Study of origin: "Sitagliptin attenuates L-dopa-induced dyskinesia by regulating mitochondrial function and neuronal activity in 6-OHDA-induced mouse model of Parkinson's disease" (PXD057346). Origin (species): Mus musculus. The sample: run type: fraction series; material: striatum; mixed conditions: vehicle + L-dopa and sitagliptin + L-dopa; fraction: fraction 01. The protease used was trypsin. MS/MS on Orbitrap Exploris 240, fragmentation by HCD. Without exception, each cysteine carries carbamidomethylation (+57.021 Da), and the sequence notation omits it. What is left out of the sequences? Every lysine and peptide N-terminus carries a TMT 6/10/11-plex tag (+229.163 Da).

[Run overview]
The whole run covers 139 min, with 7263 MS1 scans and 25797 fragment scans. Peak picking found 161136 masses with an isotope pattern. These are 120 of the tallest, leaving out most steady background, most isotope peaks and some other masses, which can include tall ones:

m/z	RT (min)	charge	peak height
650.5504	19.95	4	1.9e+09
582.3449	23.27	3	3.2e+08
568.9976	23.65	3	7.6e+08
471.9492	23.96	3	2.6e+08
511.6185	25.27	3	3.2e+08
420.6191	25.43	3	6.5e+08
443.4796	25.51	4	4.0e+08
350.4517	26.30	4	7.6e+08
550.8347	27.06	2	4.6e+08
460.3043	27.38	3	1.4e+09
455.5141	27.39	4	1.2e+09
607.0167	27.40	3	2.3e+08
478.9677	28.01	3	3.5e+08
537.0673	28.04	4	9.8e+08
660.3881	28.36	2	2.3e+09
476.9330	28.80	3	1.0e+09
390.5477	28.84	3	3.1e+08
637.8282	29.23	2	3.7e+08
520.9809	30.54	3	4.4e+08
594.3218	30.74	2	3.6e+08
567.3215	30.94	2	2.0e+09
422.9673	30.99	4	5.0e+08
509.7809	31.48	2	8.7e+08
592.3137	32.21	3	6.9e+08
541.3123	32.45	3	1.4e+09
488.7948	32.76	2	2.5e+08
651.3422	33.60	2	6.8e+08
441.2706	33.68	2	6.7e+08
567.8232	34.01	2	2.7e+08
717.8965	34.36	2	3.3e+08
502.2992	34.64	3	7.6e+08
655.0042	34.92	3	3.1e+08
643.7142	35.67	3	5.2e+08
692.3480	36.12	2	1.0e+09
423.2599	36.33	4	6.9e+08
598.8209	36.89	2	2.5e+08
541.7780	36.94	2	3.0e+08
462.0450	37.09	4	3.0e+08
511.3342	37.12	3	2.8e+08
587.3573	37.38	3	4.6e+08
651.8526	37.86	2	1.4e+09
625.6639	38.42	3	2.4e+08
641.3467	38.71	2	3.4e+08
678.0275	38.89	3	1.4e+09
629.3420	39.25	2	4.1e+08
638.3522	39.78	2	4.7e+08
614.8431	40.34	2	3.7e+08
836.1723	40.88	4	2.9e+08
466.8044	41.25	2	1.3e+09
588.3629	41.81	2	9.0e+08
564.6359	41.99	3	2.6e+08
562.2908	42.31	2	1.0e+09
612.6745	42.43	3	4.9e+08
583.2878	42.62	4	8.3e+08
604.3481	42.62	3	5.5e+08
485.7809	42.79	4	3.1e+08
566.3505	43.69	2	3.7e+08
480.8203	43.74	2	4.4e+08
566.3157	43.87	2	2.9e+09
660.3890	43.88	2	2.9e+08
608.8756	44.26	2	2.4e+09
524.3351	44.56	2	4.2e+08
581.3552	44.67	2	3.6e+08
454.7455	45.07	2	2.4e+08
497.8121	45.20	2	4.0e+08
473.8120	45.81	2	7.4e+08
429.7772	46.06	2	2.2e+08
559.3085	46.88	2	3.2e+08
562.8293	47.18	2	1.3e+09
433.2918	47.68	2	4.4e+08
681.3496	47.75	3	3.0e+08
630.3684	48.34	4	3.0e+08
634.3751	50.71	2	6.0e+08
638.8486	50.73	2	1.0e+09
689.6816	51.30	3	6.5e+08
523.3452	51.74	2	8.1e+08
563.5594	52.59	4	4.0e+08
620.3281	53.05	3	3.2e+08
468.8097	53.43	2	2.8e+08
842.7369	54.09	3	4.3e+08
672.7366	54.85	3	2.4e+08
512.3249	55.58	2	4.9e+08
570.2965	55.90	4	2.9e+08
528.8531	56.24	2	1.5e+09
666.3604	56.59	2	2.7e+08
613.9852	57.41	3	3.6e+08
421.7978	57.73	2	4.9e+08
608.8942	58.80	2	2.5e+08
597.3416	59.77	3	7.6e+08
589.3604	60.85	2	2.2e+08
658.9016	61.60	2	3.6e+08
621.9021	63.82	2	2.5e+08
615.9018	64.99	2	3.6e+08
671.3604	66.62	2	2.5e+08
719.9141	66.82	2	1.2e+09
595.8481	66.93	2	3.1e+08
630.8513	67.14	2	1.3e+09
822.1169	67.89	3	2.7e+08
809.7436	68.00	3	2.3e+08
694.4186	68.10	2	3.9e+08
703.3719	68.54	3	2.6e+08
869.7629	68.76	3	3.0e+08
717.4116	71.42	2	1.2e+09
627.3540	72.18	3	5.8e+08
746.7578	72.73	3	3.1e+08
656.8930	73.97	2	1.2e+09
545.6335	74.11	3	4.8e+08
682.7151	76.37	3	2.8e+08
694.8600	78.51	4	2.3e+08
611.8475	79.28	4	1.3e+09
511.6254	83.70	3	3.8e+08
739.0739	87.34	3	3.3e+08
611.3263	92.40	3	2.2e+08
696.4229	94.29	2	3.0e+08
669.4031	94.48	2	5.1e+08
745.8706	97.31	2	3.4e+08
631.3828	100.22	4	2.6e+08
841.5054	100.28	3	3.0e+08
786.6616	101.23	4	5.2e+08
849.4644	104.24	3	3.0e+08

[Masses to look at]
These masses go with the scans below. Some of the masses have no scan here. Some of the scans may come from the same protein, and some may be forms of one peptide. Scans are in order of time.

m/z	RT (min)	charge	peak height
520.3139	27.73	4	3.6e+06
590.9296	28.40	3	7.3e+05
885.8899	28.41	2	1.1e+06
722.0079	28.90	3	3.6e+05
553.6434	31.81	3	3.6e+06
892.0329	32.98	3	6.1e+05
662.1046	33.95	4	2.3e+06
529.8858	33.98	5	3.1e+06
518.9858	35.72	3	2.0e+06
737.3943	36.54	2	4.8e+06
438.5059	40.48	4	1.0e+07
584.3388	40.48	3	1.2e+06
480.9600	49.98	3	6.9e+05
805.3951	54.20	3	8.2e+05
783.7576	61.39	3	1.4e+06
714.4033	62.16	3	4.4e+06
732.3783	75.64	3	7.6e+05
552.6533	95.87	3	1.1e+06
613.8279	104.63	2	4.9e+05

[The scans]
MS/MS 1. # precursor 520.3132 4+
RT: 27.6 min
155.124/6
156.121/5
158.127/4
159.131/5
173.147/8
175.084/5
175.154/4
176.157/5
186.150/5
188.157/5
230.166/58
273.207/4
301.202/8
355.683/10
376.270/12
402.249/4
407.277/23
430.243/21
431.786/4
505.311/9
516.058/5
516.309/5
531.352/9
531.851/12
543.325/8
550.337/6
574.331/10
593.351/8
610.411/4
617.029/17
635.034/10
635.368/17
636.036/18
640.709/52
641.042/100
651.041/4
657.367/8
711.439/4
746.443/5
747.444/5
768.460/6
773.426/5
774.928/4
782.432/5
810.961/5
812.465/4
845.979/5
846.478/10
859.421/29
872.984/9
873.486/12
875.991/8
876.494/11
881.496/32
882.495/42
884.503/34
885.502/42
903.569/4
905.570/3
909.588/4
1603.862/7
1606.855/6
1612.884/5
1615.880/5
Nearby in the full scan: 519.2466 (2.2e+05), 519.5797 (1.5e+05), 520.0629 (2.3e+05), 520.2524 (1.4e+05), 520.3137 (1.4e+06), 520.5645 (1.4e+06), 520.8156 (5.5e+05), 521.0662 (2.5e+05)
Match: AELNSDKKEK
Conf.: 0.99
Protein: AP-1 complex subunit beta-1 (Ap1b1, O35643)
Peak identities:
230.17	intact tag
273.21	a1
301.20	b1
376.27	y1
402.25	a2
407.28	y4 3+
430.24	b2
431.79	y3 2+
505.31	y2
516.06	precursor-NH3 4+
516.31	precursor-NH3 4+ isotope
543.33	b3
550.34	y8 3+
593.35	y9 3+
610.41	y4 2+
657.37	b4
711.44	y6 2+
768.46	y7 2+
859.42	b6

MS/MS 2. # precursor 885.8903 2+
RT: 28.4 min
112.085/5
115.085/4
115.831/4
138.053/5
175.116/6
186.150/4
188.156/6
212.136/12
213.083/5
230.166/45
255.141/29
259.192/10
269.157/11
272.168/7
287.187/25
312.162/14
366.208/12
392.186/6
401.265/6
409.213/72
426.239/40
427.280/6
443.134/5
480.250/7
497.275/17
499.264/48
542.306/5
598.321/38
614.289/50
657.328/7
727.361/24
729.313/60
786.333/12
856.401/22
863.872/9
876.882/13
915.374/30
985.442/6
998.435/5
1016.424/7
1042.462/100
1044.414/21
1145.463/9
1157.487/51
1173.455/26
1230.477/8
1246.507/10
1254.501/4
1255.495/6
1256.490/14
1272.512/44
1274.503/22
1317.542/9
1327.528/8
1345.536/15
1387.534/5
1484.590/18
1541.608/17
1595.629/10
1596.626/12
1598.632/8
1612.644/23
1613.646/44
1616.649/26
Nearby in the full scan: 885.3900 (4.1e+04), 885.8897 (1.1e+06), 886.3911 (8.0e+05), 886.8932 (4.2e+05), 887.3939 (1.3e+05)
Match: GPDDDGEEETAPGPR
Conf.: 0.99
Protein: Protein tweety homolog 3 (Ttyh3, Q6P5F7)
Peak identities:
112.09	imm R-NH3
175.12	y1
213.08	int(PD)
230.17	intact tag
255.14	y2-NH3
259.19	a1
272.17	y2
287.19	b1
312.16	y3-NH3
409.21	y4-NH3
426.24	y4
443.13	int(PDDD)
480.25	y5-NH3
497.28	y5
499.26	b3
598.32	y6
614.29	b4
727.36	y7
729.31	b5
786.33	b6
856.40	y8
876.88	precursor-H2O 2+
915.37	b7
985.44	y9
1016.42	a8
1042.46	y10
1044.41	b8
1145.46	a9
1157.49	y11
1173.46	b9
1246.51	a10
1254.50	y12-H2O
1255.50	y12-NH3
1256.49	b10-H2O
1272.51	y12
1274.50	b10
1317.54	a11
1327.53	b11-H2O
1345.54	b11
1387.53	y13
1484.59	y14

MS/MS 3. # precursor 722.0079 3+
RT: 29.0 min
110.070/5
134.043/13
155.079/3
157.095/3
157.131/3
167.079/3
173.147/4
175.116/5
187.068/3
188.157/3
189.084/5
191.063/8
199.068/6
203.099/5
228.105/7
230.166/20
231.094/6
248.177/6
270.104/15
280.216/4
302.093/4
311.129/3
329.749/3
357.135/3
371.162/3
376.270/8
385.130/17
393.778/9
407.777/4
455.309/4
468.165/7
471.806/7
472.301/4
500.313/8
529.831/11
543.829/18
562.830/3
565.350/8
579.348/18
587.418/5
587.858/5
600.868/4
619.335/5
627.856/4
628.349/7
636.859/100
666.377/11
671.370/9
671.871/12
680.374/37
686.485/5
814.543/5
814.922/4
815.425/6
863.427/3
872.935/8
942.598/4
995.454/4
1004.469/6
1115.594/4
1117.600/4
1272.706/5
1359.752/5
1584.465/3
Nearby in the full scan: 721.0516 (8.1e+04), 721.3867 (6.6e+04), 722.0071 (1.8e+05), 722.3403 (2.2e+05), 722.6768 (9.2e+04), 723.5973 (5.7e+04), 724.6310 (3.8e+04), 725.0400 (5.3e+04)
Match: KVQQGSADSPGDDTEGD
Conf.: 0.99
Protein: TELO2-interacting protein 2 (Tti2, Q8BGV4)
Peak identities:
134.04	y1
155.08	int(PG)
187.07	int(AD)
191.06	y2
203.10	int(TE-CO)
230.17	intact tag
231.09	int(TE)
270.10	int(PGD)
302.09	y3-H2O
357.14	int(DSPG)
385.13	int(PGDD)
407.78	b3 2+
471.81	b4 2+
500.31	b5 2+
543.83	b6 2+
579.35	b7 2+
587.42	b1
627.86	b8-H2O 2+
628.35	b8-NH3 2+
636.86	b8 2+
671.37	b9-H2O 2+
671.87	b9-H2O 2+ isotope
680.37	b9 2+
686.49	b2
814.54	b3
814.92	b12 2+
815.43	b12 2+ isotope
863.43	b13-H2O 2+
942.60	b4
1272.71	b8
1359.75	b9

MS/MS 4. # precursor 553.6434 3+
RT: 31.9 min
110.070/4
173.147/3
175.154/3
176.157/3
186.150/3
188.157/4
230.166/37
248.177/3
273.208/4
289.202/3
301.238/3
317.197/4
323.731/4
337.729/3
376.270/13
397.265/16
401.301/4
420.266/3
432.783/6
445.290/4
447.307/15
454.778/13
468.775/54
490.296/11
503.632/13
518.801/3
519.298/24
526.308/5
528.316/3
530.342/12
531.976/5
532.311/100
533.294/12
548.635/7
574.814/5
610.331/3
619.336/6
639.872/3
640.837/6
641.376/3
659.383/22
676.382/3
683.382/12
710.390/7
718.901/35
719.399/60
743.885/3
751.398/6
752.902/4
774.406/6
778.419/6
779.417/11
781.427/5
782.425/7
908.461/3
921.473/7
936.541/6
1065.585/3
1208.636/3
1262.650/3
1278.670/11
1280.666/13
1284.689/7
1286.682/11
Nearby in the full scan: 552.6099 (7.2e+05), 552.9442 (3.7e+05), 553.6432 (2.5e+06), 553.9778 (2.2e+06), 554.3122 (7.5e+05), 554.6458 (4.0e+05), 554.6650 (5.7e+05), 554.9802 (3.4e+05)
Match: SKFDEM[Oxidation]AK
Conf.: 0.99
Protein: High mobility group protein B3 (Hmgb3, O54879)
Peak identities:
230.17	intact tag
289.20	a1
317.20	b1
337.73	b2 2+
376.27	y1
447.31	y2
468.78	b4 2+
530.34	y3-CH4SO
532.31	precursor-CH4SO 3+
533.29	b5 2+
659.38	y4-CH4SO
774.41	y5-CH4SO
921.47	y6-CH4SO
936.54	b4
1065.59	b5

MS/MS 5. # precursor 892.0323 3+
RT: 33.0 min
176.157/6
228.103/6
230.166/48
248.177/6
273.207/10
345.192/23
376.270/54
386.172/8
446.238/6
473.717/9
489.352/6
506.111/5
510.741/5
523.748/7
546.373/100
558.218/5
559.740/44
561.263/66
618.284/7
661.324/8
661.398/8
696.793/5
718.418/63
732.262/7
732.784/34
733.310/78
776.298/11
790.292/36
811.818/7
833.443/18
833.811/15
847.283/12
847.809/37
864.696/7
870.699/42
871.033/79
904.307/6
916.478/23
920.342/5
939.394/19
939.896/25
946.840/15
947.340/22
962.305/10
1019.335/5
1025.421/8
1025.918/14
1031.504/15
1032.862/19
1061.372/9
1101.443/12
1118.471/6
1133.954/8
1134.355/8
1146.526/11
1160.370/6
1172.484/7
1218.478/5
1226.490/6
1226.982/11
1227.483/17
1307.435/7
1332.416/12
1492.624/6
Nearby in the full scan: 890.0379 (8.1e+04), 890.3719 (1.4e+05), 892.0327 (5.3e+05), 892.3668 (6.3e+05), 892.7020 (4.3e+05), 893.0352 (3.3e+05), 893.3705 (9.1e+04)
Match: DTDGDGRGDACDDDM[Oxidation]DGDGIK
Conf.: 0.99
Protein: Thrombospondin-4 (Thbs4, Q9Z1T2)
Peak identities:
230.17	intact tag
345.19	b1
376.27	y1
386.17	int(GDGR)
446.24	b2
473.72	b7 2+
489.35	y2
506.11	int(CDDD)
546.37	y3
559.74	b9 2+
561.26	b3
618.28	b4
661.40	y4
718.42	y5
732.78	b12 2+
733.31	b5
790.29	b13 2+
833.44	y6
847.81	b14 2+
870.70	precursor-CH4SO 3+
871.03	precursor-CH4SO 3+ isotope
916.48	y7-CH4SO
1031.50	y8-CH4SO
1101.44	b9-NH3
1118.47	b9
1146.53	y9-CH4SO
1172.48	b10-NH3
1492.62	y12-CH4SO

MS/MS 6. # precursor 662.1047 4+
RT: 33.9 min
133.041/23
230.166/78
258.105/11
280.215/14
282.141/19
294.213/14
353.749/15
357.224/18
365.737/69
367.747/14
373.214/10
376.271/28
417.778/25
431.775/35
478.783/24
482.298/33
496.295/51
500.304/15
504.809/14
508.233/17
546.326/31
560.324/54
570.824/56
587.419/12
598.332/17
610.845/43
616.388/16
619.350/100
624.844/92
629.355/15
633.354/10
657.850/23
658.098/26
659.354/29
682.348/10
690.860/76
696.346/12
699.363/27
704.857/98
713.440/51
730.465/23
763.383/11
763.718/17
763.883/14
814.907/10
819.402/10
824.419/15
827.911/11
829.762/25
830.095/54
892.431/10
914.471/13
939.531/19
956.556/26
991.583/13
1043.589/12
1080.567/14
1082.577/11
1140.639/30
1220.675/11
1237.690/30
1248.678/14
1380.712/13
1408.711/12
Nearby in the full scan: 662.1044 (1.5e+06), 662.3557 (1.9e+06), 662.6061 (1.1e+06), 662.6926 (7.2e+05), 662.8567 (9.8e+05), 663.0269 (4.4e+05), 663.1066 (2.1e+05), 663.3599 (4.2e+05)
Match: KFQEQECPPSPEPTRK
Conf.: 0.99
Protein: Ras-related protein R-Ras2 (Rras2, P62071)
Peak identities:
133.04	imm C(cam)
230.17	intact tag
258.11	int(QE)
282.14	int(PPS)
294.21	b1 2+
357.22	y4-NH3 2+
365.74	y4 2+
367.75	b2 2+
376.27	y1
431.78	b3 2+
478.78	y6 2+
496.30	b4 2+
508.23	int(PPSPE)
560.32	b5 2+
570.82	y8 2+
587.42	b1
616.39	y3-NH3
619.35	y9 2+
624.84	b6 2+
657.85	precursor-NH3 4+
658.10	precursor-NH3 4+ isotope
696.35	b7-NH3 2+
699.36	y10 2+
704.86	b7 2+
713.44	y4-NH3
730.47	y4
763.88	y11 2+
819.40	y12-NH3 2+
827.91	y12 2+
892.43	y13 2+
939.53	y6-NH3
956.56	y6
991.58	b4
1043.59	y7
1140.64	y8
1220.68	y9-NH3
1237.69	y9
1248.68	b6
1380.71	a7
1408.71	b7

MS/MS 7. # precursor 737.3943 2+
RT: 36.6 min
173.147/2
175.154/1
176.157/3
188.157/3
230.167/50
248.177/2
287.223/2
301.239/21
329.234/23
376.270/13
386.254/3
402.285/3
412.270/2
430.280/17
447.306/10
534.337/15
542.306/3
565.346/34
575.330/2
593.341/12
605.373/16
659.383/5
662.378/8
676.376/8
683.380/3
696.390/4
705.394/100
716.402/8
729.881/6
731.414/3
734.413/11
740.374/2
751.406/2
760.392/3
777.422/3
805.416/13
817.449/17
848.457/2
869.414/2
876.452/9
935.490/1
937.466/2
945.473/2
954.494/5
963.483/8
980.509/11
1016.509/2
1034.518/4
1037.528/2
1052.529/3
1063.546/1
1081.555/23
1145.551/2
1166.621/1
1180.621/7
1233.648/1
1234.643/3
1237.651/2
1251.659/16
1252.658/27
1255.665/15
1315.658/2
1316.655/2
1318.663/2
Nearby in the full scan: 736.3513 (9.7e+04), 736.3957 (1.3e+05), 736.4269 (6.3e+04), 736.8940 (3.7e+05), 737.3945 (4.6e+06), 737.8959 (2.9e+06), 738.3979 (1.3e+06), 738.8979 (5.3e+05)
Match: VTYM[Oxidation]EASAK
Conf.: 0.99
Protein: Ras-related protein R-Ras2 (Rras2, P62071)
Peak identities:
230.17	intact tag
301.24	a1
329.23	b1
376.27	y1
402.29	a2
412.27	b2-H2O
430.28	b2
447.31	y2
534.34	y3
565.35	a3
575.33	b3-H2O
593.34	b3
605.37	y4
676.38	b4-CH4SO
705.39	precursor-CH4SO 2+
716.40	y5-H2O
734.41	y5
740.37	b4
805.42	b5-CH4SO
817.45	y6-CH4SO
869.41	b5
876.45	b6-CH4SO
963.48	b7-CH4SO
980.51	y7-CH4SO
1034.52	b8-CH4SO
1081.56	y8-CH4SO
1145.55	y8

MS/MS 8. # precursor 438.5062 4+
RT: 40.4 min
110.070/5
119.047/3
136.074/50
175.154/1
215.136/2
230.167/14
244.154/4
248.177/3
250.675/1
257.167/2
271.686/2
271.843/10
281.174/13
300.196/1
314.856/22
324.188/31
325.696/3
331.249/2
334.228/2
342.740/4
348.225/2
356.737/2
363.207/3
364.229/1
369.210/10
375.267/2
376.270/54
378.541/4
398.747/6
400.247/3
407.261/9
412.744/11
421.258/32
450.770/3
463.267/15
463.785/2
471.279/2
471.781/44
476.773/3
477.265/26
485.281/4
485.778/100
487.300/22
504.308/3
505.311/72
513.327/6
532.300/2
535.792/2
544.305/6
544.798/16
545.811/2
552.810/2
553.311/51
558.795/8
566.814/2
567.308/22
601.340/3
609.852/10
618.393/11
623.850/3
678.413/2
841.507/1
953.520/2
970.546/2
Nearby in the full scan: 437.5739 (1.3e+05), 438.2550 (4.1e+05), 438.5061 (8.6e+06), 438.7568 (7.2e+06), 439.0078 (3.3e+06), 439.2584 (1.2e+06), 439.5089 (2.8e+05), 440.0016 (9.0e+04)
Match: RRGLEEYLEK
Conf.: 0.99
Protein: Sorting nexin-27 (Snx27, Q3UHD6)
Peak identities:
136.07	imm Y
230.17	intact tag
244.15	y2-H2O 2+
271.69	b2 2+
281.17	b5 3+
300.20	b3 2+
324.19	b6 3+
348.23	b4-NH3 2+
356.74	b4 2+
376.27	y1
378.54	b7 3+
412.74	b5-NH3 2+
421.26	b5 2+
476.77	b6-H2O 2+
477.27	b6-NH3 2+
485.78	b6 2+
487.30	y2-H2O
505.31	y2
558.80	b7-NH3 2+
567.31	b7 2+
618.39	y3
623.85	b8 2+
841.51	b5
953.52	b6-NH3
970.55	b6

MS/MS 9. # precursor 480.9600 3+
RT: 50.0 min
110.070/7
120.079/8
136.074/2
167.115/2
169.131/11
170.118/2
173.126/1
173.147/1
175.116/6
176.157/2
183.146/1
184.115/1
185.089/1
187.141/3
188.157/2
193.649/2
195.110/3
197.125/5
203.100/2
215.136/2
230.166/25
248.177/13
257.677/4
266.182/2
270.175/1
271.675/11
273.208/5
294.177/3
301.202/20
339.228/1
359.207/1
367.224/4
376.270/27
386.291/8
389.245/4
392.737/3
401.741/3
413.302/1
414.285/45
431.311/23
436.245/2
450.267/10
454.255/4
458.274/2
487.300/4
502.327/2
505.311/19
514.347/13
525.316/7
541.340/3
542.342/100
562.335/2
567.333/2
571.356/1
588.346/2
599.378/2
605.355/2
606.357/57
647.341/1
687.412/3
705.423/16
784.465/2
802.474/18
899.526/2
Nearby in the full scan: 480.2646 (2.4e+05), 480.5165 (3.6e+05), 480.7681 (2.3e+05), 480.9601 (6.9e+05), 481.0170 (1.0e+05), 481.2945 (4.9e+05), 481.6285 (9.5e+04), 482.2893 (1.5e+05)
Match: ALQPPVTEK
Conf.: 0.99
Protein: Nuclear pore complex protein Nup214 (Nup214, Q80U93)
Peak identities:
167.12	int(PP-CO)
169.13	int(PV-CO)
195.11	int(PP)
197.13	int(PV)
230.17	intact tag
273.21	a1
294.18	int(PPV)
301.20	b1
376.27	y1
386.29	a2
392.74	y5-H2O 2+
401.74	y5 2+
414.29	b2
450.27	y6 2+
487.30	y2-H2O
505.31	y2
514.35	a3
525.32	b3-NH3
542.34	b3
588.35	y3-H2O
606.36	y3
687.41	y4-H2O
705.42	y4
784.47	y5-H2O
802.47	y5
899.53	y6

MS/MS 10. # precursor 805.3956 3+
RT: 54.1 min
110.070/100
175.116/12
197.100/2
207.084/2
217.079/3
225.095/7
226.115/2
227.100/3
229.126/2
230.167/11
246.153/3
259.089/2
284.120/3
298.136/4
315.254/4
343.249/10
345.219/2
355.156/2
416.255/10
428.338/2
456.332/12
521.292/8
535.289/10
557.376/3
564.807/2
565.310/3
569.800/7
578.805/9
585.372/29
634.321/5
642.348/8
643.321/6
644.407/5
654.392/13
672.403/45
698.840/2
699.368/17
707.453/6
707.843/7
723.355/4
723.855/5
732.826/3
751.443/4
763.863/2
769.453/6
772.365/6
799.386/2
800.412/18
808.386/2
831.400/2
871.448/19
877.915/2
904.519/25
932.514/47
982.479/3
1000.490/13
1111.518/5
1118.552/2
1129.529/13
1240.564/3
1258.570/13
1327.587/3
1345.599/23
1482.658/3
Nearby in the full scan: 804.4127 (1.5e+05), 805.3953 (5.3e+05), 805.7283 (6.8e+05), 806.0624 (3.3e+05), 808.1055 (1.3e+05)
Match: LLESPYHSEEEATGPEAVAR
Conf.: 0.99
Protein: Protein adenylyltransferase SelO, mitochondrial (Selenoo, Q9DBC0)
Peak identities:
110.07	imm H
175.12	y1
197.10	int(HS-CO)
207.08	int(HS-H2O)
217.08	int(ES)
225.10	int(HS)
227.10	int(PE)
229.13	y2-NH3
230.17	intact tag
246.15	y2
259.09	int(EE)
284.12	int(GPE)
298.14	int(PEA)
315.25	a1
343.25	b1
345.22	y3
355.16	int(GPEA)
416.26	y4
428.34	a2
456.33	b2
535.29	b7 2+
557.38	a3
569.80	b8-H2O 2+
578.81	b8 2+
585.37	b3
634.32	b9-H2O 2+
642.35	y6
643.32	b9 2+
644.41	a4
654.39	b4-H2O
672.40	b4
698.84	b10-H2O 2+
699.37	y7
707.84	b10 2+
732.83	y14-H2O 2+
751.44	b5-H2O
769.45	b5
772.37	b11 2+
799.39	precursor-H2O 3+
800.41	y8
871.45	y9
877.92	b14-H2O 2+
904.52	a6
932.51	b6
982.48	y10-H2O
1000.49	y10
1111.52	y11-H2O
1129.53	y11
1240.56	y12-H2O
1258.57	y12
1327.59	y13-H2O
1345.60	y13
1482.66	y14

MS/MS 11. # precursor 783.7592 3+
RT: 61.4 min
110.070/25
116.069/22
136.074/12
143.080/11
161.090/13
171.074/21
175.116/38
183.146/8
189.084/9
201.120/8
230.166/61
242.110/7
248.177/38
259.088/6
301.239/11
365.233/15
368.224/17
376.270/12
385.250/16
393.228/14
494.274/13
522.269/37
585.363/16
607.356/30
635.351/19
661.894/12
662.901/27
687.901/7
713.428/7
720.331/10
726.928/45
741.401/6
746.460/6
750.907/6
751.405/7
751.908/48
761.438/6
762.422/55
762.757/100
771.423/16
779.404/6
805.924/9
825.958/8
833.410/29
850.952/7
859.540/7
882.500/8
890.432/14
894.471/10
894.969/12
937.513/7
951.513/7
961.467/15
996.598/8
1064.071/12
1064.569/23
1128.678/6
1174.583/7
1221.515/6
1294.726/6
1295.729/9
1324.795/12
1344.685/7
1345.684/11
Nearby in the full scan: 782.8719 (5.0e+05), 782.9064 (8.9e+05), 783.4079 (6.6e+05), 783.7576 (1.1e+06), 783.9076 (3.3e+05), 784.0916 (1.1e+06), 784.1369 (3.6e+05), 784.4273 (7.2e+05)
Match: YEIM[Oxidation]DGAPVKGESIPIR
Conf.: 0.99
Protein: Vacuolar protein sorting-associated protein 26A (Vps26a, P40336)
Peak identities:
136.07	imm Y
175.12	y1
230.17	intact tag
365.23	a1
368.22	y3-NH3
385.25	y3
393.23	b1
494.27	a2
522.27	b2
585.36	y5
607.36	a3
635.35	b3
662.90	y10 2+
726.93	y12 2+
762.42	precursor-CH4SO 3+
762.76	precursor-CH4SO 3+ isotope
771.42	y7
833.41	b5-CH4SO
890.43	b6-CH4SO
961.47	b7-CH4SO
1128.68	y8
1324.80	y10

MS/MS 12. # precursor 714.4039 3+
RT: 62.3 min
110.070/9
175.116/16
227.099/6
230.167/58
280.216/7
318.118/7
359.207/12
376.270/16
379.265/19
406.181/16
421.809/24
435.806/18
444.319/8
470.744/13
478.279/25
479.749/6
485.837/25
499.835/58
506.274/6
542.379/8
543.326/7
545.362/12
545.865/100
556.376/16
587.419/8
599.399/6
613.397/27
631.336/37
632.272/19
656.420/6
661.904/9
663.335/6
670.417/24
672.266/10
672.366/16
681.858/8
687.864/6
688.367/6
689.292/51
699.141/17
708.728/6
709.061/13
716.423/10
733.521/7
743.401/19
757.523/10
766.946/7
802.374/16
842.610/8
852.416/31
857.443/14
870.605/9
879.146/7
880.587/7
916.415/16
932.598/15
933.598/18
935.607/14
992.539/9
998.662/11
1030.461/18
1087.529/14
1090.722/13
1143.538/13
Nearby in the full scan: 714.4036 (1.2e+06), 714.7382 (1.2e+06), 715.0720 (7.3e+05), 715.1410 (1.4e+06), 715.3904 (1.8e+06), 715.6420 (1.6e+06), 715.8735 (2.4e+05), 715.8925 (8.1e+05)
Match: KLGLQLNNLGPEACR
Conf.: 0.99
Protein: NLR family member X1 (Nlrx1, Q3TL44)
Peak identities:
175.12	y1
230.17	intact tag
318.12	y2-NH3
379.27	b3 2+
406.18	y3
435.81	b4 2+
499.84	b5 2+
556.38	b6 2+
587.42	b1
613.40	b7 2+
632.27	y5
661.90	b8-NH3 2+
670.42	b8 2+
672.27	y6-NH3
689.29	y6
708.73	precursor-NH3 3+
709.06	precursor-NH3 3+ isotope
757.52	b3
802.37	y7
842.61	a4
870.61	b4
916.42	y8
998.66	b5
1030.46	y9
1143.54	y10

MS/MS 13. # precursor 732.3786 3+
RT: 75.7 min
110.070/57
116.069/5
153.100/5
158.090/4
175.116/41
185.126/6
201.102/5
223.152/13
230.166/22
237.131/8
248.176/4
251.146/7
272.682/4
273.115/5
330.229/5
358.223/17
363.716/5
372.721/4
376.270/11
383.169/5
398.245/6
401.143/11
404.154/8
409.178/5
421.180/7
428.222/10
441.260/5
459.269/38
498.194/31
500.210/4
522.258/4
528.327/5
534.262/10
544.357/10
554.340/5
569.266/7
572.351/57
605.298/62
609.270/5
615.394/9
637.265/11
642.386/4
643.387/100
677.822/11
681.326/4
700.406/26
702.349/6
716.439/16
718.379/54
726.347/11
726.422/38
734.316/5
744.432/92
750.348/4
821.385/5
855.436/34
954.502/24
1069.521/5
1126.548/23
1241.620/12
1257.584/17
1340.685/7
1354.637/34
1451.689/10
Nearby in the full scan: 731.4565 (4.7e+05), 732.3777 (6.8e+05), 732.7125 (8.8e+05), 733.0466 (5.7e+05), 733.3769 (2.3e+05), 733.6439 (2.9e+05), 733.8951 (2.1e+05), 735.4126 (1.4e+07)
Match: QTLATPPMGDVHIAIMDR
Conf.: 0.99
Protein: Regulating synaptic membrane exocytosis protein 3 (Rims3, Q80U57)
Peak identities:
110.07	imm H
158.09	y1-NH3
175.12	y1
185.13	int(LA)
223.15	int(HI-CO)
230.17	intact tag
237.13	int(VH)
251.15	int(HI)
273.12	y2-NH3
330.23	a1
358.22	b1
383.17	int(PPMG)
401.14	int(PMGD)
404.15	y3-NH3
409.18	int(GDVH)
421.18	y3
428.22	y7 2+
441.26	b2-H2O
459.27	b2
498.19	int(PPMGD)
500.21	int(PMGDV)
534.26	y4
544.36	a3
554.34	b3-H2O
572.35	b3
605.30	y5
615.39	a4
637.27	int(PMGDVH)
643.39	b4
677.82	y12 2+
716.44	a5
718.38	y6
726.35	y13 2+
726.42	b5-H2O
744.43	b5
855.44	y7
954.50	y8
1069.52	y9
1126.55	y10
1241.62	b10
1257.58	y11
1340.69	b11
1354.64	y12
1451.69	y13

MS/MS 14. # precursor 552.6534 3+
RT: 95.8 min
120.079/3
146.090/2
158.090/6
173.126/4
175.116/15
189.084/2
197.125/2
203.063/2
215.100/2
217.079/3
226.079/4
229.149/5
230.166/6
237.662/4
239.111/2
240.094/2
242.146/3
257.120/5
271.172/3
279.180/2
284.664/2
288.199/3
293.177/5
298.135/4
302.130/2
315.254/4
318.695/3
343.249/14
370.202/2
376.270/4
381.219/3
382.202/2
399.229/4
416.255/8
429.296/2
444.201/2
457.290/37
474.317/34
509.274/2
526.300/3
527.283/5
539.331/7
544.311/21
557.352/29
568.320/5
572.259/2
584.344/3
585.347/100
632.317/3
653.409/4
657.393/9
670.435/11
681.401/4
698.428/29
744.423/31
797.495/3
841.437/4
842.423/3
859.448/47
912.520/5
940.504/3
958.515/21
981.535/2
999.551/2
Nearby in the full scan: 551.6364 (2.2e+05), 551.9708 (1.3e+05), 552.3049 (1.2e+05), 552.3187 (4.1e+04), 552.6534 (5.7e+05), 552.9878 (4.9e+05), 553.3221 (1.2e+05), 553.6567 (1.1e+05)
Match: LNQLVDSLQQLR
Conf.: 0.99
Protein: Nuclear pore complex protein Nup214 (Nup214, Q80U93)
Peak identities:
158.09	y1-NH3
175.12	y1
203.06	int(DS)
215.10	int(VD)
230.17	intact tag
242.15	int(QL)
257.12	int(QQ)
271.17	y2-NH3
288.20	y2
302.13	int(VDS)
315.25	a1
343.25	b1
370.20	int(LQQ)
399.23	y3-NH3
416.26	y3
429.30	a2
444.20	int(DSLQ)
457.29	b2
526.30	y4-H2O
527.28	y4-NH3
544.31	y4
557.35	a3
568.32	b3-NH3
585.35	b3
657.39	y5
670.44	a4
681.40	b4-NH3
698.43	b4
744.42	y6
797.50	b5
841.44	y7-H2O
842.42	y7-NH3
859.45	y7
912.52	b6
940.50	y8-H2O
958.52	y8
981.54	b7-H2O
999.55	b7

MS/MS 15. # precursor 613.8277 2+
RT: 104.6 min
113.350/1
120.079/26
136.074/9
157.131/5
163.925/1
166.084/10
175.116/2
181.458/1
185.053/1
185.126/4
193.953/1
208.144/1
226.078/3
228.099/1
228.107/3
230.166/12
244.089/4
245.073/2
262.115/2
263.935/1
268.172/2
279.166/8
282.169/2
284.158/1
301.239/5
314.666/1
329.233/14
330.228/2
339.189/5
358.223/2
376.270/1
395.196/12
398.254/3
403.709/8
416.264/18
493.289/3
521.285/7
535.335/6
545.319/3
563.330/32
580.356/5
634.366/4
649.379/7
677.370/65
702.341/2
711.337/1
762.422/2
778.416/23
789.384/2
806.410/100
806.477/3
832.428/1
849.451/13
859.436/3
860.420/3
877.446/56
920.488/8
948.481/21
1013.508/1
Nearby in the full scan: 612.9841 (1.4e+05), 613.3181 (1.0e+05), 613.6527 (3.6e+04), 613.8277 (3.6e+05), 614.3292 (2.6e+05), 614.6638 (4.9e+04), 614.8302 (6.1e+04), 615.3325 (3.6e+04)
Match: VSFNEAALF
Conf.: 0.99
Protein: Voltage-dependent calcium channel beta subunit-associated regulatory protein (Cbarp, Q66L44)
Peak identities:
120.08	imm F
157.13	int(AL-CO)
166.08	y1
185.13	int(AL)
226.08	int(NE-H2O)
230.17	intact tag
244.09	int(NE)
262.12	int(FN)
279.17	y2
301.24	a1
329.23	b1
398.25	b2-H2O
416.26	b2
535.34	a3
545.32	b3-H2O
563.33	b3
649.38	a4
677.37	b4
778.42	a5
789.38	b5-NH3
806.41	b5
849.45	a6
859.44	b6-H2O
860.42	b6-NH3
877.45	b6
920.49	a7
948.48	b7

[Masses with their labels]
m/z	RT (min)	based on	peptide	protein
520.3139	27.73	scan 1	AELNSDKKEK	Ap1b1
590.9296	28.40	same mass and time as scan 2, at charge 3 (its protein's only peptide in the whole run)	GPDDDGEEETAPGPR	Ttyh3 (rests on one peptide)
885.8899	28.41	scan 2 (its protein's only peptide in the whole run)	GPDDDGEEETAPGPR	Ttyh3 (rests on one peptide)
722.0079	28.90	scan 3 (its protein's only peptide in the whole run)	KVQQGSADSPGDDTEGD	Tti2 (rests on one peptide)
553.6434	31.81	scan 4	SKFDEM[Oxidation]AK	Hmgb3
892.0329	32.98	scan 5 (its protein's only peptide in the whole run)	DTDGDGRGDACDDDM[Oxidation]DGDGIK	Thbs4 (rests on one peptide)
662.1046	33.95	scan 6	KFQEQECPPSPEPTRK	Rras2
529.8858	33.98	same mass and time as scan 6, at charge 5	KFQEQECPPSPEPTRK	Rras2
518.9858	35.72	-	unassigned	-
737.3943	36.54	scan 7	VTYM[Oxidation]EASAK	Rras2
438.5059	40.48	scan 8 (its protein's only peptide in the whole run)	RRGLEEYLEK	Snx27 (rests on one peptide)
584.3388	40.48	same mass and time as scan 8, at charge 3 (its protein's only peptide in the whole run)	RRGLEEYLEK	Snx27 (rests on one peptide)
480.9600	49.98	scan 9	ALQPPVTEK	Nup214
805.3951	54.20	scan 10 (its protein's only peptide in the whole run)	LLESPYHSEEEATGPEAVAR	Selenoo (rests on one peptide)
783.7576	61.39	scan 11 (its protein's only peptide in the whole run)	YEIM[Oxidation]DGAPVKGESIPIR	Vps26a (rests on one peptide)
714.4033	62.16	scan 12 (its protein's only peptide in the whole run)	KLGLQLNNLGPEACR	Nlrx1 (rests on one peptide)
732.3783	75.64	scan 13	QTLATPPMGDVHIAIMDR	Rims3
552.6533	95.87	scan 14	LNQLVDSLQQLR	Nup214
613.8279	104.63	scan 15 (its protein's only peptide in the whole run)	VSFNEAALF	Cbarp (rests on one peptide)

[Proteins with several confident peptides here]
- Scans 6 and 7: 2 peptides of Ras-related protein R-Ras2 (Rras2, P62071). These scans cover residues 151-159 and 177-192 of its 204 residues.
- Scans 9 and 14: 2 peptides of Nuclear pore complex protein Nup214 (Nup214, Q80U93). These scans cover residues 677-685 and 869-880 of its 2085 residues.